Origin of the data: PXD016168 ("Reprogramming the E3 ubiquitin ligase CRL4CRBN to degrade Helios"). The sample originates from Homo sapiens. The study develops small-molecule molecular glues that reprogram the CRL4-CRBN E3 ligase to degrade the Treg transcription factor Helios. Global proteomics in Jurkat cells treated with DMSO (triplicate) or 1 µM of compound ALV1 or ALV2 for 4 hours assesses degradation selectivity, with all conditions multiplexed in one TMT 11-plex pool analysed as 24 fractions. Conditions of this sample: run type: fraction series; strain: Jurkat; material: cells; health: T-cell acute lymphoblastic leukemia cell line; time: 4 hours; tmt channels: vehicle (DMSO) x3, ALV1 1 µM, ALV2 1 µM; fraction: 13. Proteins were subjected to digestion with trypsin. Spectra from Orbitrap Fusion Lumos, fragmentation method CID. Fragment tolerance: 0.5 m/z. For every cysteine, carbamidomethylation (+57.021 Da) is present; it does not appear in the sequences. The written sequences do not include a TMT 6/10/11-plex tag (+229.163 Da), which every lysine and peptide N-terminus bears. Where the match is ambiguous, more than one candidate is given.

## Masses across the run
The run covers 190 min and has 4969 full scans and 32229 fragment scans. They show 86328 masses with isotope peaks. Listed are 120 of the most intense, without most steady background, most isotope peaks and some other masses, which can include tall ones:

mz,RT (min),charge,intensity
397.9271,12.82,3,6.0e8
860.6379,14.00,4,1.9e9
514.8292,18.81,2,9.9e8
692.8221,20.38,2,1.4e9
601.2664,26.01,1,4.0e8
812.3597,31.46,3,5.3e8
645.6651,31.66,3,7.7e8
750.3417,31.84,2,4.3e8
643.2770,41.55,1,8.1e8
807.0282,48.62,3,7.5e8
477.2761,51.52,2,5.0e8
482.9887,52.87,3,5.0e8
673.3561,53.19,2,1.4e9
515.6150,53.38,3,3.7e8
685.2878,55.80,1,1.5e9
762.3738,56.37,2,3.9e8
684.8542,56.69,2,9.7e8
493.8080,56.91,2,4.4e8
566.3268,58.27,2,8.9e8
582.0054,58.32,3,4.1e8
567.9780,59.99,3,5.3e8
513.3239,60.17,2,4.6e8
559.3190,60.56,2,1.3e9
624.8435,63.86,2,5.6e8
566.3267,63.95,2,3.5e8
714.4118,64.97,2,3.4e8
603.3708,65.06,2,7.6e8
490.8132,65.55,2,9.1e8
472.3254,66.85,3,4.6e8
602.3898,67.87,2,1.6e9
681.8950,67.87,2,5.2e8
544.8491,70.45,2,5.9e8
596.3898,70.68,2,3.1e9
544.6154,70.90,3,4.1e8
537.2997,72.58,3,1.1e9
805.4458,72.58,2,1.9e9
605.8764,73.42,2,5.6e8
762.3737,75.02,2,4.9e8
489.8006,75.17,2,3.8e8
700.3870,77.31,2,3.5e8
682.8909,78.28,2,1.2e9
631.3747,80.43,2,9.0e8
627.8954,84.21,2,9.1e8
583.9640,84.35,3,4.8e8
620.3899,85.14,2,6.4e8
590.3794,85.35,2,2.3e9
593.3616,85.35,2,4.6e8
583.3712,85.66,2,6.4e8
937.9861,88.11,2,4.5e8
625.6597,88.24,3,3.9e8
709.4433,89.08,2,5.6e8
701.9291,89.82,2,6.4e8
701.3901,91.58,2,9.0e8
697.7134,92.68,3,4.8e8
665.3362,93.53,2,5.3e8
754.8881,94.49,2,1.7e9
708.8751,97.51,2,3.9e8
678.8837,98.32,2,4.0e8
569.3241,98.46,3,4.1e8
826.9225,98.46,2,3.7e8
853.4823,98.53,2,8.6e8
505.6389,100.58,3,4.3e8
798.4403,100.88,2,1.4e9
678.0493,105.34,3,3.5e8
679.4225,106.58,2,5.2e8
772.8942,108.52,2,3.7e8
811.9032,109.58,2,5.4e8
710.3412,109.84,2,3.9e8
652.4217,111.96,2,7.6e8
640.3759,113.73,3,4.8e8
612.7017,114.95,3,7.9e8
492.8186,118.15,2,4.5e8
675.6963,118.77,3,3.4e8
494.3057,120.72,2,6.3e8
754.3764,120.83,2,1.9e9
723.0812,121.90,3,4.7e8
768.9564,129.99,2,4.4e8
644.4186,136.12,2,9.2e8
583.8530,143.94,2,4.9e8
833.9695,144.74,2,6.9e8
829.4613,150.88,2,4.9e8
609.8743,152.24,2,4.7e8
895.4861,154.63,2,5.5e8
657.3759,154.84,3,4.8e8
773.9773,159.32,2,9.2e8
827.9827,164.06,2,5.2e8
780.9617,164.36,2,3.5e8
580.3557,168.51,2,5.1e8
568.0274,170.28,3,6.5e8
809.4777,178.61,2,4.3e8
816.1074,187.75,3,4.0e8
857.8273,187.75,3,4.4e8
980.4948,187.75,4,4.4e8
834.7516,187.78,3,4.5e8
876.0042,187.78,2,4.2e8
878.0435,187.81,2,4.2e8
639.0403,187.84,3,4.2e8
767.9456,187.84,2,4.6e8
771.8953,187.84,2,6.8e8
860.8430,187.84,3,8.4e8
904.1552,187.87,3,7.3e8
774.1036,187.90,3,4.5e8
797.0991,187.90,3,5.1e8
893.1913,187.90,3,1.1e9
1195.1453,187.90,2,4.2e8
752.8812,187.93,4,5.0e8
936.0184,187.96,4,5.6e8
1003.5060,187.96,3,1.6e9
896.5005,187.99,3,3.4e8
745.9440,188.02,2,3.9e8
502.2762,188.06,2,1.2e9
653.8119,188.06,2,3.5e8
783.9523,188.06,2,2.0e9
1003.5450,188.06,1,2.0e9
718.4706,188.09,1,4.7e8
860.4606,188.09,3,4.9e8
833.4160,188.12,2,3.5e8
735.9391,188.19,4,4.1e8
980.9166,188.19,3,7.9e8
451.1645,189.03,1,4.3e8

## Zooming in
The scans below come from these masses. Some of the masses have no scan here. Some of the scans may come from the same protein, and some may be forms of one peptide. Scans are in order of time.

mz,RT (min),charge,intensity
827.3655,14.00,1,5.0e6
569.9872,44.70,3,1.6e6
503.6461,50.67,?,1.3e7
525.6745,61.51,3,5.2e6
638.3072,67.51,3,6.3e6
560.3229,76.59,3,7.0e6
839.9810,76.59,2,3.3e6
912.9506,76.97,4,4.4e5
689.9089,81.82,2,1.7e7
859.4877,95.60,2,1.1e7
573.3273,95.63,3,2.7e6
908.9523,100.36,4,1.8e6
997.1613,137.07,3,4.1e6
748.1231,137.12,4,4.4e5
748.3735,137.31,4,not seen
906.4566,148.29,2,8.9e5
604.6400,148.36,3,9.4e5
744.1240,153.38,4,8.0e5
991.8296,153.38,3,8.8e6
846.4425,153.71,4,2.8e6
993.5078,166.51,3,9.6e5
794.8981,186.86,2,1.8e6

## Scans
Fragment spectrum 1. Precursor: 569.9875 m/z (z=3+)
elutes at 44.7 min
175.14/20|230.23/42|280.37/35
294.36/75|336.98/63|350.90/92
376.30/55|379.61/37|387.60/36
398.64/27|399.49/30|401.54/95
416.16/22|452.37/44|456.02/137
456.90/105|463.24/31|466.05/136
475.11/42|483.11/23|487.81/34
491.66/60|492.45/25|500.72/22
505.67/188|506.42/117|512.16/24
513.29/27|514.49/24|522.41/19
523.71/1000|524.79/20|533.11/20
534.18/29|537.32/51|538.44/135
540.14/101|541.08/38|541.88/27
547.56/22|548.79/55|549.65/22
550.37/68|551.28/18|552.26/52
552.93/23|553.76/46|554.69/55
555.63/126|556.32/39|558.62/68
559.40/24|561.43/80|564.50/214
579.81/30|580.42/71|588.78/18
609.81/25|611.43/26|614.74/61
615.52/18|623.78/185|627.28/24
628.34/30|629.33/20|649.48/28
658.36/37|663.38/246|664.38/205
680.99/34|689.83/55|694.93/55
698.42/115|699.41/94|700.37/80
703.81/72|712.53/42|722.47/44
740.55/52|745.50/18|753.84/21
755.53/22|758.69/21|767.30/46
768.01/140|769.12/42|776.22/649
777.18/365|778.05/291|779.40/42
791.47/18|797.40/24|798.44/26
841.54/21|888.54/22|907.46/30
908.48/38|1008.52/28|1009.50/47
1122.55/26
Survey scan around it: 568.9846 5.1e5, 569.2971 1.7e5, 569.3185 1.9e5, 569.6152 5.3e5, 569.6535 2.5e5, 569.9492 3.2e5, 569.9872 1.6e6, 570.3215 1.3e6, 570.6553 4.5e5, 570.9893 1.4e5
Peak identities:
y1: 175.14
b2 2+: 350.90
b3 2+: 401.54
y3: 463.24
b4 2+: 466.05
b5 2+: 523.71
y9 2+: 561.43
b7 2+: 623.78
y5: 663.38
Leading candidate: KLTEDLSCQR
Conf.: high
Lower-ranked matches: none
Protein: Centromere protein F (CENPF, P49454)

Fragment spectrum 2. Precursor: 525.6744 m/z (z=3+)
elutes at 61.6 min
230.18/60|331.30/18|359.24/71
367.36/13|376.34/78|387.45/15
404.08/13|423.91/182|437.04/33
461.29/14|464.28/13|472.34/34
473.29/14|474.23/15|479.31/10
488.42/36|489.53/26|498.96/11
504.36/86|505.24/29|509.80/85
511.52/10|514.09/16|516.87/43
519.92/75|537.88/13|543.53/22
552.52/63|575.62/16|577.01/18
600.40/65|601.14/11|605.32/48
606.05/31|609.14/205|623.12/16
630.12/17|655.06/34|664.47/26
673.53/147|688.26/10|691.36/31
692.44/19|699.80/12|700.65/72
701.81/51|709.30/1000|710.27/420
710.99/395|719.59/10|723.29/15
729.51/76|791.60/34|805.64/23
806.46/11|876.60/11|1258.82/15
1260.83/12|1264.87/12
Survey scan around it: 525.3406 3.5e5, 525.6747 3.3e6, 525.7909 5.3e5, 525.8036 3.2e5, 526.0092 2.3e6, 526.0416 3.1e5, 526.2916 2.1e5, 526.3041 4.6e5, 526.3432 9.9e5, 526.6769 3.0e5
Peak identities:
y1: 376.34
y3 2+: 423.91
b2: 472.34
b2 isotope: 473.29
y4 2+: 488.42
precursor-H2O 3+: 519.92
y5-H2O 2+: 543.53
y5 2+: 552.52
y6 2+: 609.14
b4: 729.51
Leading candidate: EIQELKK
Conf.: high
Lower-ranked matches: none
Protein: Centromere protein F (CENPF, P49454) (or a close relative)

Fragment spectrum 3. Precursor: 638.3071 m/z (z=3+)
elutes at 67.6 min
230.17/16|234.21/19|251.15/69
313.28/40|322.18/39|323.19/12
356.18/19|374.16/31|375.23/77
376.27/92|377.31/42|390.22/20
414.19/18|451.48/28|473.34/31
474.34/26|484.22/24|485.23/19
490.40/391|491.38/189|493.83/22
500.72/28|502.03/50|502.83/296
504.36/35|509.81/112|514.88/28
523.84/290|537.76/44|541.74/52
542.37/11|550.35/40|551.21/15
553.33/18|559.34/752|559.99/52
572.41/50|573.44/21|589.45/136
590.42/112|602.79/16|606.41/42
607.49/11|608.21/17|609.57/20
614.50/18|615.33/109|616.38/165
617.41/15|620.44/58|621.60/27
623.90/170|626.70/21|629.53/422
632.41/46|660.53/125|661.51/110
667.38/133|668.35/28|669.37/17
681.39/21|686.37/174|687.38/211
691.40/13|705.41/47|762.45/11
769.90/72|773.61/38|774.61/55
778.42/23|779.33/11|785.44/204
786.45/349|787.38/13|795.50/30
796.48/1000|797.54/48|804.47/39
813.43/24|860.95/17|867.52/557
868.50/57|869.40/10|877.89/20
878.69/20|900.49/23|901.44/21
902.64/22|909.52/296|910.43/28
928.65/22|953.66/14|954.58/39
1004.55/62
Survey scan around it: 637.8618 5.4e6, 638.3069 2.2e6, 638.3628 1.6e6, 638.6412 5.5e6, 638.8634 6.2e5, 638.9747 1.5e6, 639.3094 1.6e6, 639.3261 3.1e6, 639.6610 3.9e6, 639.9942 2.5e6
Peak identities:
y3: 375.23
y8 2+: 502.83
y4: 504.36
b6 2+: 523.84
y9 2+ or b7 2+: 559.34
b8 2+: 623.90
y5: 667.38
y5 isotope: 668.35
b3: 681.39
b9 2+: 705.41
b10 2+: 769.90
y6: 796.48
y6 isotope: 797.54
b11 2+: 813.43
y7: 867.52
y7 isotope: 868.50
b5: 909.52
b5 isotope: 910.43
y8: 1004.55
Leading candidate: CYQDLHAEYESLR
Conf.: high
Lower-ranked matches: none
Protein: Centromere protein F (CENPF, P49454)

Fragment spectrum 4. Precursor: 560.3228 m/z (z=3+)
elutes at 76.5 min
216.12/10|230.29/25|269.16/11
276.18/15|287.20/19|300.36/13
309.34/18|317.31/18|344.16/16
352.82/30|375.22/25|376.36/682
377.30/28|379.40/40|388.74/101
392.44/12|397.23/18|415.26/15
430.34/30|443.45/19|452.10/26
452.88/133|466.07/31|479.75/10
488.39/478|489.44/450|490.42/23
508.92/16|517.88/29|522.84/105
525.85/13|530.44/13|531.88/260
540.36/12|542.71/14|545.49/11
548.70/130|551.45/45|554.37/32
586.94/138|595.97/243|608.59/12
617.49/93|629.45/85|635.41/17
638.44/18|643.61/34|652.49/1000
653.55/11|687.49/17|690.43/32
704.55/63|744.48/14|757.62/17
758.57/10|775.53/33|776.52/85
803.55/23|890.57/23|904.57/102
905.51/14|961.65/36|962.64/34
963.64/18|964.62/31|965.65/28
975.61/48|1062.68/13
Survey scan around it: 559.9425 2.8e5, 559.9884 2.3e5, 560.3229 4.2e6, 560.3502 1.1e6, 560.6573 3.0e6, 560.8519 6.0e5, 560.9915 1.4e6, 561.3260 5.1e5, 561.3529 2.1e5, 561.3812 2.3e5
Peak identities:
y4 2+: 352.82
y1: 376.36
y1 isotope: 377.30
y5-H2O 2+: 379.40
b5 2+ or y5 2+: 388.74
b2: 430.34
b7 2+: 488.39
y2: 489.44
y2 isotope: 490.42
b8-H2O 2+: 522.84
b8 2+: 531.88
precursor-H2O 3+: 554.37
b9-H2O 2+: 586.94
b9 2+: 595.97
y3: 617.49
b4: 629.45
b10-H2O 2+: 643.61
b10 2+: 652.49
y4: 704.55
y5: 775.53
b5: 776.52
b6: 904.57
b6 isotope: 905.51
b7: 975.61
Leading candidate: AEQAFQASQIK
Conf.: high
Lower-ranked matches: none
Protein: Centromere protein F (CENPF, P49454)

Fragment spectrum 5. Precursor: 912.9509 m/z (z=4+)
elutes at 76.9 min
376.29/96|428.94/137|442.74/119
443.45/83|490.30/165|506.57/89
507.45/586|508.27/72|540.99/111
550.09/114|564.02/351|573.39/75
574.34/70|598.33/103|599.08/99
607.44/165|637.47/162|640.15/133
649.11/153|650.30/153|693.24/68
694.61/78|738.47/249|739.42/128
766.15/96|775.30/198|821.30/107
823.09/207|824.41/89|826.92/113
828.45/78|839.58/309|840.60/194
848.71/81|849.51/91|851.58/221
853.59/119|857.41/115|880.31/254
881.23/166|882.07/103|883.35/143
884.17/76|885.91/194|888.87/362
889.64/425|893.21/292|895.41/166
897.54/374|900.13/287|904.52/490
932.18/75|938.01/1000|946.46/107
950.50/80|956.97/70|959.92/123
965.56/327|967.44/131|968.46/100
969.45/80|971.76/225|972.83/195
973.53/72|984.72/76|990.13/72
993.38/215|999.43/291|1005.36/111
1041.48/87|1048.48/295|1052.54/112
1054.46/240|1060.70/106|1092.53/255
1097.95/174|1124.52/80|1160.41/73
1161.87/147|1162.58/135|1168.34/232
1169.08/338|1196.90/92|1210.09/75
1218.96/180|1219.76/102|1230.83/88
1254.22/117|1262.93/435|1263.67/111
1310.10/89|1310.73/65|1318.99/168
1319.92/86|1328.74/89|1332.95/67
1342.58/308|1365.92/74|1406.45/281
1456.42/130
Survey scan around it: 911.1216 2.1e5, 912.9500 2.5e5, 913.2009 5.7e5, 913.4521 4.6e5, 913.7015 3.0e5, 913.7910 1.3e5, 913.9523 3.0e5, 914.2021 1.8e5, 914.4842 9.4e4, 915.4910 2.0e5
Peak identities:
y1: 376.29
b6 2+: 442.74
y2: 490.30
b7 2+: 507.45
y7 2+: 540.99
b8 2+: 564.02
b9 2+: 607.44
y3: 637.47
b17 3+: 694.61
y4: 738.47
y4 isotope: 739.42
y5: 839.58
y5 isotope: 840.60
y12 2+: 853.59
y13 2+ or b22-H2O 3+: 888.87
y6-NH3: 950.50
y6: 967.44
y6 isotope: 968.46
y16 2+: 1060.70
y17 2+: 1124.52
b19 2+: 1161.87
y18 2+: 1168.34
y19 2+: 1218.96
y21 2+: 1318.99
b24 2+: 1456.42
Leading candidate: YISGPHELSTSQNDNAHLQCSLQTTM[Oxidation]NK
Conf.: high
Lower-ranked matches: none
Protein: Centromere protein F (CENPF, P49454)

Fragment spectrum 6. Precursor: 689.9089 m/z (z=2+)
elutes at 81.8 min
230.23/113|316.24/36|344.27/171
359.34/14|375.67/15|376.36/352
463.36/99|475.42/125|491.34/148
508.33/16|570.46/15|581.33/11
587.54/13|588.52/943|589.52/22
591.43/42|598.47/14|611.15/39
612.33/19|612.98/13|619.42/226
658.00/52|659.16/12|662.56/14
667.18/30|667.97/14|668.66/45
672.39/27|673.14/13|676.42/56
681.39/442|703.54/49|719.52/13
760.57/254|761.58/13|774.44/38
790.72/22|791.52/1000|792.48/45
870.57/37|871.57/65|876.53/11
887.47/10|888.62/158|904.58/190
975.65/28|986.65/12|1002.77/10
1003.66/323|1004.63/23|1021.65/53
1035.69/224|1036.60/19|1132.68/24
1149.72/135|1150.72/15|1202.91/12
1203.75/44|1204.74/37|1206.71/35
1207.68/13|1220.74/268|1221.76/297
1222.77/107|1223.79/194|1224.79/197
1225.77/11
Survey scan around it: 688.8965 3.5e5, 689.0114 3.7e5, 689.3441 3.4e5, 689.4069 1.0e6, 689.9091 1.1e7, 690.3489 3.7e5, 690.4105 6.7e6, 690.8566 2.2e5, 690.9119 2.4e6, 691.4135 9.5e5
Peak identities:
a1: 316.24
b1: 344.27
y1: 376.36
a2: 463.36
y2: 475.42
b2: 491.34
y3: 588.52
y3 isotope: 589.52
a3: 591.43
b3: 619.42
b4: 676.42
precursor-H2O 2+: 681.39
y4: 703.54
y5: 760.57
y5 isotope: 761.58
b5-NH3: 774.44
b5: 791.52
b5 isotope: 792.48
y6-H2O: 870.57
y6-NH3: 871.57
y6: 888.62
b6: 904.58
a7: 975.65
b7: 1003.66
b7 isotope: 1004.63
y7: 1035.69
y7 isotope: 1036.60
Leading candidate: NFQGDLVK
Conf.: high
Lower-ranked matches: none
Protein: Centromere protein F (CENPF, P49454)

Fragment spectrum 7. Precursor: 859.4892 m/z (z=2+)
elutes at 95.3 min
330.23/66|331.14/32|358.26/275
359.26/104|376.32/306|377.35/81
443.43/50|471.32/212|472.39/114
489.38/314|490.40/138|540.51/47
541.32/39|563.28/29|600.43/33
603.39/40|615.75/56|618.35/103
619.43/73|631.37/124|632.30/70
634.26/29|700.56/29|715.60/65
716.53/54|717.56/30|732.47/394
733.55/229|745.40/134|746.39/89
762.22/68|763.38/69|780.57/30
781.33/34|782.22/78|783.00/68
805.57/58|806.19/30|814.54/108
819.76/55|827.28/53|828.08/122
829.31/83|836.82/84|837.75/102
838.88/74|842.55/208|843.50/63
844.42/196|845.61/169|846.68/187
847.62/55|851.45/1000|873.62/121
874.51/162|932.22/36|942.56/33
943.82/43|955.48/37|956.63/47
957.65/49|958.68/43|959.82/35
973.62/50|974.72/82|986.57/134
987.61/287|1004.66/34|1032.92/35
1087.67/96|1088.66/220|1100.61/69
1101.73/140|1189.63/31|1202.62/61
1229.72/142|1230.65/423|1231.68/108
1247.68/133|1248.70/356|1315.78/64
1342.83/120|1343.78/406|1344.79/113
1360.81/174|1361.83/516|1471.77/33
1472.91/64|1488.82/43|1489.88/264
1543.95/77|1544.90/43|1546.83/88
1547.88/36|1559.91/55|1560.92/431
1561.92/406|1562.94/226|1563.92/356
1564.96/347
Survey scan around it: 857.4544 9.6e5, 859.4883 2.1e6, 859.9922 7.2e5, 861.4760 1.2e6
Peak identities:
a1: 330.23
b1: 358.26
y1: 376.32
y1 isotope: 377.35
a2: 443.43
b2: 471.32
y2: 489.38
y2 isotope: 490.40
y3-H2O: 600.43
a3: 603.39
y3: 618.35
b3: 631.37
y4: 732.47
y4 isotope: 733.55
b4: 745.40
y5: 845.61
precursor-NH3 2+: 851.45
b5: 873.62
y6-NH3: 956.63
y6: 973.62
b6: 986.57
y7: 1087.67
b7: 1100.61
b8 or y8-H2O: 1229.72
y8-NH3: 1230.65
y8-NH3 isotope: 1231.68
y8: 1247.68
b9 or y9-H2O: 1342.83
y9-NH3: 1343.78
y9-NH3 isotope: 1344.79
y9: 1360.81
Leading candidate: QLCNQINELK
Conf.: high
Lower-ranked matches: none
Protein: Centrosomal protein POC5 (POC5, Q8NA72)

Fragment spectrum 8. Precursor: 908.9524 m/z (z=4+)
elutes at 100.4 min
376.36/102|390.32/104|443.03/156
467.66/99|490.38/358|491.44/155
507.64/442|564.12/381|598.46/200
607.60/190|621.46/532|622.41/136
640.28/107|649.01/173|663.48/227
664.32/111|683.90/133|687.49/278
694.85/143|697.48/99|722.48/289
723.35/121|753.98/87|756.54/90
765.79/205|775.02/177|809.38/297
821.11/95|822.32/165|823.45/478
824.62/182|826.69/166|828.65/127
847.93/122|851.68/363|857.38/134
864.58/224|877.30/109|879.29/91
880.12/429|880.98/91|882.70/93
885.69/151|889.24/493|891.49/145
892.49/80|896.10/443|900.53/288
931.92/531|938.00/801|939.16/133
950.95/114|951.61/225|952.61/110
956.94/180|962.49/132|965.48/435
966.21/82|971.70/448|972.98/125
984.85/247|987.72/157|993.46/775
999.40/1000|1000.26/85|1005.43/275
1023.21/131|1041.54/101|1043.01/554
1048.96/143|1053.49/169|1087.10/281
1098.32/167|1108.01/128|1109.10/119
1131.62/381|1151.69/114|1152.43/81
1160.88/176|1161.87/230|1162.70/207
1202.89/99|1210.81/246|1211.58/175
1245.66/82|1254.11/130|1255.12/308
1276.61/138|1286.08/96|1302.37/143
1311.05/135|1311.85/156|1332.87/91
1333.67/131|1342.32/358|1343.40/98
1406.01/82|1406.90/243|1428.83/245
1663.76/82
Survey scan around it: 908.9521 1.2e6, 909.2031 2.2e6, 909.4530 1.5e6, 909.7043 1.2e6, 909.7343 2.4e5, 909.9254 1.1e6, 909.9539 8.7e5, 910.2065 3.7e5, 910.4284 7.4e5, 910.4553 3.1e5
Compared with scan 5, this peptide measures about 15.99 Da lighter. Shared peaks include scan 5's b6 2+, b7 2+, b8 2+, b9 2+, b19 2+, y1 and y2. Moved by the same mass, divided by the ion's charge: that scan's y3 to 621.46, y4 to 722.48, y5 to 823.45, y6 to 951.61, y19 2+ to 1210.81.
Peak identities:
y1: 376.36
b6 2+: 443.03
y2: 490.38
y2 isotope: 491.44
b7 2+: 507.64
b8 2+: 564.12
b9 2+: 607.60
y3: 621.46
y3 isotope: 622.41
y4: 722.48
y4 isotope: 723.35
y5: 823.45
y5 isotope: 824.62
b14 2+: 880.12
y14 2+: 938.00
y6: 951.61
y6 isotope: 952.61
y8: 1151.69
b19 2+: 1161.87
y19 2+: 1210.81
y20 2+: 1254.11
y21 2+: 1311.05
y9: 1311.85
b22-H2O 2+: 1332.87
b23 2+: 1406.01
Leading candidate: YISGPHELSTSQNDNAHLQCSLQTTMNK
Conf.: high
Lower-ranked matches: none
Protein: Centromere protein F (CENPF, P49454)

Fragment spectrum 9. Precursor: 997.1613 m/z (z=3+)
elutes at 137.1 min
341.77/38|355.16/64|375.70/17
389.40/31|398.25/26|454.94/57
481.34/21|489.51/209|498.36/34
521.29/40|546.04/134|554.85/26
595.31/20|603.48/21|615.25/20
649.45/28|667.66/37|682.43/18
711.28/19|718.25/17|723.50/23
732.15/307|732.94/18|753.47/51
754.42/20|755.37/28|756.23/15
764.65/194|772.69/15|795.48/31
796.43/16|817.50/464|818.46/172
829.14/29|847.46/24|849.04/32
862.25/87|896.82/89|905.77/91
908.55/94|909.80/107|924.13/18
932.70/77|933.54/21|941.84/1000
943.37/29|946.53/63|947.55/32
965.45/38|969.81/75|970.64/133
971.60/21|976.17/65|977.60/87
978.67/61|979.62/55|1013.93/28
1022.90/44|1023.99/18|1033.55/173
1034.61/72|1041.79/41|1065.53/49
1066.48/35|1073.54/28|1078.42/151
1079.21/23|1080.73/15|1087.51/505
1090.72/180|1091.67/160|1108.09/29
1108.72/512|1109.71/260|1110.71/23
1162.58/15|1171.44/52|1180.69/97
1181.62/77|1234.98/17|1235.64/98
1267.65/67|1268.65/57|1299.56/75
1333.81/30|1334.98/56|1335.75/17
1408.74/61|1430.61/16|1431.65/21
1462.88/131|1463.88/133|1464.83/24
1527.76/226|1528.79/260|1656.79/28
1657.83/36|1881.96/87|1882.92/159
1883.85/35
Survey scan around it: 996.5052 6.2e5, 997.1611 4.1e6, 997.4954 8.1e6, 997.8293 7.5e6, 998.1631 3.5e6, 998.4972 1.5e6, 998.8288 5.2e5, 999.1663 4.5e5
Peak identities:
b4 2+: 341.77
b6 2+: 454.94
b2: 481.34
b7-H2O 2+: 489.51
b7 2+: 498.36
y4: 521.29
b8-H2O 2+: 546.04
b8 2+: 554.85
b9 2+: 603.48
y5: 649.45
b4: 682.43
b11 2+: 732.15
y13 2+: 764.65
b5: 795.48
b5 isotope: 796.43
y7: 817.50
y7 isotope: 818.46
y14 2+: 829.14
b13 2+: 862.25
b14-H2O 2+: 896.82
b14 2+: 905.77
b6: 908.55
y16 2+: 941.84
y8: 946.53
y8 isotope: 947.55
b7-H2O: 977.60
y9: 1033.55
y9 isotope: 1034.61
y18 2+: 1041.79
b17-H2O 2+ or b17-NH3 2+: 1078.42
b17 2+: 1087.51
b8-H2O: 1090.72
b8: 1108.72
b8 isotope: 1109.71
y10: 1180.69
y10 isotope: 1181.62
y11: 1267.65
y11 isotope: 1268.65
b10: 1333.81
b22 2+: 1334.98
b11: 1462.88
b11 isotope: 1463.88
y13: 1527.76
y13 isotope: 1528.79
y14: 1656.79
y14 isotope: 1657.83
y16: 1881.96
Leading candidate: NHNSLLSLPQEPYSFSEPAQQAM[Oxidation]R
Conf.: high
Lower-ranked matches: none
Protein: Lysosomal alpha-glucosidase (GAA, P10253)

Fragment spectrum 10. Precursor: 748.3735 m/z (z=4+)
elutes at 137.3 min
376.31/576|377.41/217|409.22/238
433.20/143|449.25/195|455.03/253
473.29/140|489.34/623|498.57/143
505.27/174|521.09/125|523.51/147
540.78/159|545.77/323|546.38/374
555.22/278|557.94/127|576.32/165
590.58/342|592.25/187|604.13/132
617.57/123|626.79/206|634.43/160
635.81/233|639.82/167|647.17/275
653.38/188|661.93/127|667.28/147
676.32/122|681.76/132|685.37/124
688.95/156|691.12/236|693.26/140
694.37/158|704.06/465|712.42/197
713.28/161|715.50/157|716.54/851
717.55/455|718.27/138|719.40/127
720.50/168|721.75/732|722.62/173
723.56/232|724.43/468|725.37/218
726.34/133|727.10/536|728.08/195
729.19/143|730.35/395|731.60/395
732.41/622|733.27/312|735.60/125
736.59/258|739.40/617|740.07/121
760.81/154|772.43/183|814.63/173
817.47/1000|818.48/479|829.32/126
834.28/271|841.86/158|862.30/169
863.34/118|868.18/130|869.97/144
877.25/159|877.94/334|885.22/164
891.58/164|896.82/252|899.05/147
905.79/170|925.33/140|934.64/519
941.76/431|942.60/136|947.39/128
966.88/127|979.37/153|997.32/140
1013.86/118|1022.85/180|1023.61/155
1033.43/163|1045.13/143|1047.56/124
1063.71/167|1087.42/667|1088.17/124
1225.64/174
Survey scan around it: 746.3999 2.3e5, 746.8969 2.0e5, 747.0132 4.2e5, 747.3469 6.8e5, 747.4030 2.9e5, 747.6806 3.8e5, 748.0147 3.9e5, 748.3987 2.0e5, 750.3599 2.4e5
Peak identities:
y4: 521.09
y6: 720.50
y7: 817.47
y7 isotope: 818.48
b13 2+: 862.30
b14 2+: 905.79
y16 2+: 941.76
b16 2+: 1022.85
y9: 1033.43
b17 2+: 1087.42
Leading candidate: NHNSLLSLPQEPYSFSEPAQQAM[Oxidation]R isolated at M+1
Conf.: medium
Lower-ranked matches: N[Deamidated]HNSLLSLPQEPYSFSEPAQQAM[Oxidation]R, very low; NHN[Deamidated]SLLSLPQEPYSFSEPAQQAM[Oxidation]R, very low
Either deamidation, or the instrument picked a heavier isotope.
Protein: Lysosomal alpha-glucosidase (GAA, P10253)

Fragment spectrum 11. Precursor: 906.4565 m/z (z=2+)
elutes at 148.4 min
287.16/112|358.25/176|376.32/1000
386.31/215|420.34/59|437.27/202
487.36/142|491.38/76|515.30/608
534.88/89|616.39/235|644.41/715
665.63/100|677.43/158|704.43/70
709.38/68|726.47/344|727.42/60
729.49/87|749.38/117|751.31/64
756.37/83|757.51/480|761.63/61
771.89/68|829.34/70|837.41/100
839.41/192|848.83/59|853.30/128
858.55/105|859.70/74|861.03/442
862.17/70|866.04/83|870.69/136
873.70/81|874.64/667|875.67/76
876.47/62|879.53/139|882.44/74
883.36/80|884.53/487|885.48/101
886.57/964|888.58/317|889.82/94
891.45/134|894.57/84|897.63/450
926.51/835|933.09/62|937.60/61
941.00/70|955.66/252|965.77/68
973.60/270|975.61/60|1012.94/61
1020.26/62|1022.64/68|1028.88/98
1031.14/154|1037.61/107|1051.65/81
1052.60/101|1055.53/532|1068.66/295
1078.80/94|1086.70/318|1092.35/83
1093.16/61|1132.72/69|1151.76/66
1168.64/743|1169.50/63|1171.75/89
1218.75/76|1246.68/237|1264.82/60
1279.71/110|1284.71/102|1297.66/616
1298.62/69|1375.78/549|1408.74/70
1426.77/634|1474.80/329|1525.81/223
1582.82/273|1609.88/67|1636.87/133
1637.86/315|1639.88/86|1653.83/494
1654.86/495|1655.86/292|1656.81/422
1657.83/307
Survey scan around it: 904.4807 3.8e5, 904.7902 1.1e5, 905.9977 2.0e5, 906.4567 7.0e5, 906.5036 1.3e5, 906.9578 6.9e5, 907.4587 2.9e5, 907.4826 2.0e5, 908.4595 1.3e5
Peak identities:
b1: 287.16
a2: 358.25
b2: 386.31
y3: 437.27
a3: 487.36
b3: 515.30
a4: 616.39
b4: 644.41
y5-NH3: 709.38
y5: 726.47
y5 isotope: 727.42
a5: 729.49
b5: 757.51
y6: 839.41
a6: 858.55
b6: 886.57
precursor-H2O 2+: 897.63
y7: 926.51
b7-H2O: 955.66
b7: 973.60
y8-H2O: 1037.61
y8: 1055.53
b8-H2O: 1068.66
b8: 1086.70
y9: 1168.64
y9 isotope: 1169.50
a9: 1218.75
b9: 1246.68
y10-H2O: 1279.71
y10: 1297.66
y10 isotope: 1298.62
b10: 1375.78
y11-H2O: 1408.74
y11: 1426.77
b11: 1474.80
y12: 1525.81
a12: 1609.88
b12: 1637.86
Leading candidate: GVEELESLCEVYR
Conf.: high
Lower-ranked matches: none
Protein: Centromere protein F (CENPF, P49454)

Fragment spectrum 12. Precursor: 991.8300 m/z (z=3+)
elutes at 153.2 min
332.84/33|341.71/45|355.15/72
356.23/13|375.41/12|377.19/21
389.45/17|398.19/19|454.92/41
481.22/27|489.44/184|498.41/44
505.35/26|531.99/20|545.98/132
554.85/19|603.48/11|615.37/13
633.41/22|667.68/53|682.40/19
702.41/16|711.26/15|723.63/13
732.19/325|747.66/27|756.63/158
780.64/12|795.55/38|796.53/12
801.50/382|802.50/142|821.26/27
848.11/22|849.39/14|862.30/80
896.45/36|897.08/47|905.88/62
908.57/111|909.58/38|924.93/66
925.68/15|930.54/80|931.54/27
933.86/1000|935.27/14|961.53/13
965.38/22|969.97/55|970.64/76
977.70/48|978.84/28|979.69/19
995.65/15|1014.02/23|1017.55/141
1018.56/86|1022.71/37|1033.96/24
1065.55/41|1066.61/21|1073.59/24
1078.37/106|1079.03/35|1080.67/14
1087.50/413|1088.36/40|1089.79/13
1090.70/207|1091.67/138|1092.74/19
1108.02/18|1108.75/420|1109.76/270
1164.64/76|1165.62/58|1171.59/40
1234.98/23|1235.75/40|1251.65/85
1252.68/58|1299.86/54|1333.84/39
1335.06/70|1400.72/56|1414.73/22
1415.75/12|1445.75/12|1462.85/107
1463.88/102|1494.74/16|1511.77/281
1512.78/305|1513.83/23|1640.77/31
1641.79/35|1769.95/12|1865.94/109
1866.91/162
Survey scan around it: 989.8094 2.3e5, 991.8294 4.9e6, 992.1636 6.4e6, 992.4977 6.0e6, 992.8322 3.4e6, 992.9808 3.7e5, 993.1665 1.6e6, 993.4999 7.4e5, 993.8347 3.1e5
Relative to scan 9, this peptide measures about 15.99 Da lighter. The peaks in common include scan 9's b6, b6 2+, b7 2+, b8, b10, b11, b11 2+ and b17 2+. Shifted by that mass: that scan's y4 to 505.35, y5 to 633.41, y7 to 801.50, y8 to 930.54, y9 to 1017.55.
Peak identities:
b4 2+: 341.71
y3: 377.19
b6 2+: 454.92
b2: 481.22
b7-H2O 2+: 489.44
b7 2+: 498.41
y4: 505.35
b8-H2O 2+: 545.98
y5: 633.41
b10 2+: 667.68
b4: 682.40
b11 2+: 732.19
y13 2+: 756.63
b5: 795.55
b5 isotope: 796.53
y7: 801.50
y7 isotope: 802.50
b6: 908.57
b6 isotope: 909.58
y8: 930.54
y8 isotope: 931.54
y16 2+: 933.86
b7-H2O: 977.70
b7-H2O isotope: 978.84
b7: 995.65
y9: 1017.55
y9 isotope: 1018.56
b16 2+: 1022.71
b17-H2O 2+: 1078.37
b17 2+: 1087.50
b8-H2O: 1090.70
b8: 1108.75
b8 isotope: 1109.76
y10: 1164.64
y10 isotope: 1165.62
y11: 1251.65
y11 isotope: 1252.68
b10: 1333.84
y12: 1414.73
y12 isotope: 1415.75
b11: 1462.85
b11 isotope: 1463.88
y13: 1511.77
y13 isotope: 1512.78
y14: 1640.77
y14 isotope: 1641.79
y16: 1865.94
Leading candidate: NHNSLLSLPQEPYSFSEPAQQAMR
Conf.: high
Lower-ranked matches: none
Protein: Lysosomal alpha-glucosidase (GAA, P10253)

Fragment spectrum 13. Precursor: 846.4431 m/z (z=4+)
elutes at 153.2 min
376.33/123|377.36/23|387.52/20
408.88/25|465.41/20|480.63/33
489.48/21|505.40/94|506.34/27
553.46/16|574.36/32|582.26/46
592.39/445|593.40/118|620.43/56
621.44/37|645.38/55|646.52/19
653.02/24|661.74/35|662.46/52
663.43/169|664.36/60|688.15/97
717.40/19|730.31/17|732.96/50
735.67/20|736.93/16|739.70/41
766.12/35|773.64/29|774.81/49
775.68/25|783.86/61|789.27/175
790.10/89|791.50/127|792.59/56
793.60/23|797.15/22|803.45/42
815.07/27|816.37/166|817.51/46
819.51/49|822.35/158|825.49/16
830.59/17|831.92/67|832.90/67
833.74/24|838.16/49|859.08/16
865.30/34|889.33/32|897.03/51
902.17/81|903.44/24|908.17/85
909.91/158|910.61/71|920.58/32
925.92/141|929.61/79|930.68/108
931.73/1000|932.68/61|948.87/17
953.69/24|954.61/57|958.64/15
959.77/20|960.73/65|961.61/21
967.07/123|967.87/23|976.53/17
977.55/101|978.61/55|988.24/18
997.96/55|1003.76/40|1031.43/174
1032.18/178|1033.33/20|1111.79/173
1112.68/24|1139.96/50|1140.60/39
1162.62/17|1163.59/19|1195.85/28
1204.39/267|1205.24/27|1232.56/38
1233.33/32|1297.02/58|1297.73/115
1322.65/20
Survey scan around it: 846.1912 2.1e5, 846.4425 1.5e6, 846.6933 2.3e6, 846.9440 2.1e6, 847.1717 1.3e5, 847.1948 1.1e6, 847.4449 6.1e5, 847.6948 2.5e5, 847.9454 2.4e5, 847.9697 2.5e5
Peak identities:
y1: 376.33
y1 isotope: 377.36
y2: 505.40
y2 isotope: 506.34
y3-H2O: 574.36
y3: 592.39
y3 isotope: 593.40
b4: 620.43
y4-H2O: 645.38
y4-H2O isotope: 646.52
y4: 663.43
y4 isotope: 664.36
b5: 717.40
b13 2+: 789.27
y5: 791.50
y5 isotope: 792.59
b6: 816.37
b6 isotope: 817.51
b15 2+: 909.91
y6: 920.58
b7: 929.61
y7: 977.55
y7 isotope: 978.61
b17 2+: 1031.43
y10: 1322.65
Leading candidate: GFGEPVLPRPPSLIQNECGQGEQASEK
Conf.: high
Lower-ranked matches: none
Protein: BRCA1-A complex subunit RAP80 (UIMC1, Q96RL1)

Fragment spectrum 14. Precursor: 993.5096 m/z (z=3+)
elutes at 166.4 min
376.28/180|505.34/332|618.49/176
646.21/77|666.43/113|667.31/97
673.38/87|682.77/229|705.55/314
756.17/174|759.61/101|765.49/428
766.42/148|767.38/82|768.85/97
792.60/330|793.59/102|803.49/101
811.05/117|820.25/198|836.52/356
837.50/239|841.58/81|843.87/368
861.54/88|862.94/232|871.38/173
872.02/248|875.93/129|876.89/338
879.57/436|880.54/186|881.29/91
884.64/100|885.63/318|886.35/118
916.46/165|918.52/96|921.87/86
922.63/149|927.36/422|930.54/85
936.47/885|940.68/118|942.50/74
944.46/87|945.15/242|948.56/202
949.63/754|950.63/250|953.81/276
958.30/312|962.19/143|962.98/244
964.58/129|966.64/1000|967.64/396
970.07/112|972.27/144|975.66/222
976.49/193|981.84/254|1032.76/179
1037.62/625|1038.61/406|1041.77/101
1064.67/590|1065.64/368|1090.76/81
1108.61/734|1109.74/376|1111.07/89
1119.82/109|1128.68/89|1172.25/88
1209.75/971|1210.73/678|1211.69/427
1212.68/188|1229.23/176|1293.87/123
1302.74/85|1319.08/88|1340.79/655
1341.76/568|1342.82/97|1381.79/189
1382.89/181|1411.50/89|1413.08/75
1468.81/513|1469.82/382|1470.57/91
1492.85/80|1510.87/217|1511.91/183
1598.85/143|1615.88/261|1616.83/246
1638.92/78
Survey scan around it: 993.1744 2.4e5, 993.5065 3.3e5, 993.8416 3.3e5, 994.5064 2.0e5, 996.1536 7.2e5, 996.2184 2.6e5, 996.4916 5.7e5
Peak identities: no assignments
Leading candidate: unknown

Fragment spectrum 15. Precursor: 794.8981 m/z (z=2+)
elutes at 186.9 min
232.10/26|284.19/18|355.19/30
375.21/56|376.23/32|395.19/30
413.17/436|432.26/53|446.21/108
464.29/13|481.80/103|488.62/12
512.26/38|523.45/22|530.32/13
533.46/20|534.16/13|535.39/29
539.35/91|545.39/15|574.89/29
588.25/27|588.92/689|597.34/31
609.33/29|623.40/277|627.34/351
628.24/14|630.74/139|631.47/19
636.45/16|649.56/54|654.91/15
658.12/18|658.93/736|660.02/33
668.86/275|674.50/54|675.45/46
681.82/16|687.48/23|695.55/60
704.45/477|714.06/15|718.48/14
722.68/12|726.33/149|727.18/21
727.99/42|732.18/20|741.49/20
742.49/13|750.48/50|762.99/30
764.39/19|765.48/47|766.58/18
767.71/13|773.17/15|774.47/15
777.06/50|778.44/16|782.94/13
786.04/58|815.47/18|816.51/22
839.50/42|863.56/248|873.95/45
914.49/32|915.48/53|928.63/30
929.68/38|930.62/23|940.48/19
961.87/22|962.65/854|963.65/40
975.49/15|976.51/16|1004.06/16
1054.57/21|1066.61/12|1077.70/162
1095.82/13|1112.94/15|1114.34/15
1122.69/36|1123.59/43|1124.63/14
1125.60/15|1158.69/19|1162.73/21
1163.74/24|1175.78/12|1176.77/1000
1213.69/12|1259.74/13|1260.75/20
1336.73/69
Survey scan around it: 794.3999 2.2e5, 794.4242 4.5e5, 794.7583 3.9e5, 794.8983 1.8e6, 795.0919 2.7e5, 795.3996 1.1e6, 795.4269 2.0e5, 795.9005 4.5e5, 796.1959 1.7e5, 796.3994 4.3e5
Peak identities:
y3-H2O: 395.19
y3: 413.17
b2-H2O: 446.21
y4: 512.26
b3: 535.39
y5-H2O: 609.33
y5: 627.34
y5 isotope: 628.24
b4: 649.56
y6: 726.33
y6 isotope: 727.18
b5: 750.48
precursor-H2O 2+: 786.04
y7: 839.50
b6: 863.56
b7: 962.65
b7 isotope: 963.65
y9: 1054.57
b8: 1077.70
b9: 1176.77
b10: 1336.73
Leading candidate: SFANTLVDVCAY
Conf.: high
Lower-ranked matches: none
Protein: 26S proteasome non-ATPase regulatory subunit 2 (PSMD2, Q13200)

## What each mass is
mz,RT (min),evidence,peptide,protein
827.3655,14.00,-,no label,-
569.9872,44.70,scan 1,KLTEDLSCQR,CENPF
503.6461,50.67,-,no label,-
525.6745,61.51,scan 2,EIQELKK,CENPF (or a close relative)
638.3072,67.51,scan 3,CYQDLHAEYESLR,CENPF
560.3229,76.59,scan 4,AEQAFQASQIK,CENPF
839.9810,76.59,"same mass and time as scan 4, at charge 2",AEQAFQASQIK,CENPF
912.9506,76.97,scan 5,YISGPHELSTSQNDNAHLQCSLQTTM[Oxidation]NK,CENPF
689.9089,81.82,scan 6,NFQGDLVK,CENPF
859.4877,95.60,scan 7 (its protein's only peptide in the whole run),QLCNQINELK,POC5 (rests on one peptide)
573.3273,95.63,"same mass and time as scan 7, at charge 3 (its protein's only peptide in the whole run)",QLCNQINELK,POC5 (rests on one peptide)
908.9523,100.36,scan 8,YISGPHELSTSQNDNAHLQCSLQTTMNK,CENPF
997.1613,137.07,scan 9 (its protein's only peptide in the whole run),NHNSLLSLPQEPYSFSEPAQQAM[Oxidation]R,GAA (rests on one peptide)
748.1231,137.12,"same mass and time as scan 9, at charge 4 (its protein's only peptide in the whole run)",NHNSLLSLPQEPYSFSEPAQQAM[Oxidation]R,GAA (rests on one peptide)
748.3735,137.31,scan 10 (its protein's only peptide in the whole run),NHNSLLSLPQEPYSFSEPAQQAM[Oxidation]R isolated at M+1 (uncertain),GAA (rests on one peptide)
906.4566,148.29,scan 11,GVEELESLCEVYR,CENPF
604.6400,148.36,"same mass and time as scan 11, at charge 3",GVEELESLCEVYR,CENPF
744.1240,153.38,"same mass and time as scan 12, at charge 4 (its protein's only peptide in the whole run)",NHNSLLSLPQEPYSFSEPAQQAMR,GAA (rests on one peptide)
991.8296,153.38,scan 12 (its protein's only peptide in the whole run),NHNSLLSLPQEPYSFSEPAQQAMR,GAA (rests on one peptide)
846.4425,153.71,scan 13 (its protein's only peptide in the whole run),GFGEPVLPRPPSLIQNECGQGEQASEK,UIMC1 (rests on one peptide)
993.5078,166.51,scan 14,no label,-
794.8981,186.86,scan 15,SFANTLVDVCAY,PSMD2

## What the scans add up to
- Scans 1, 2, 3, 4, 5, 6, 8 and 11: 7 peptides of Centromere protein F (CENPF, P49454). These scans cover residues 366-375, 463-473, 752-764, 926-932, 1272-1299, 1455-1462 and 1548-1560 of its 3114 residues. 1 of the peptides could also come from a close relative.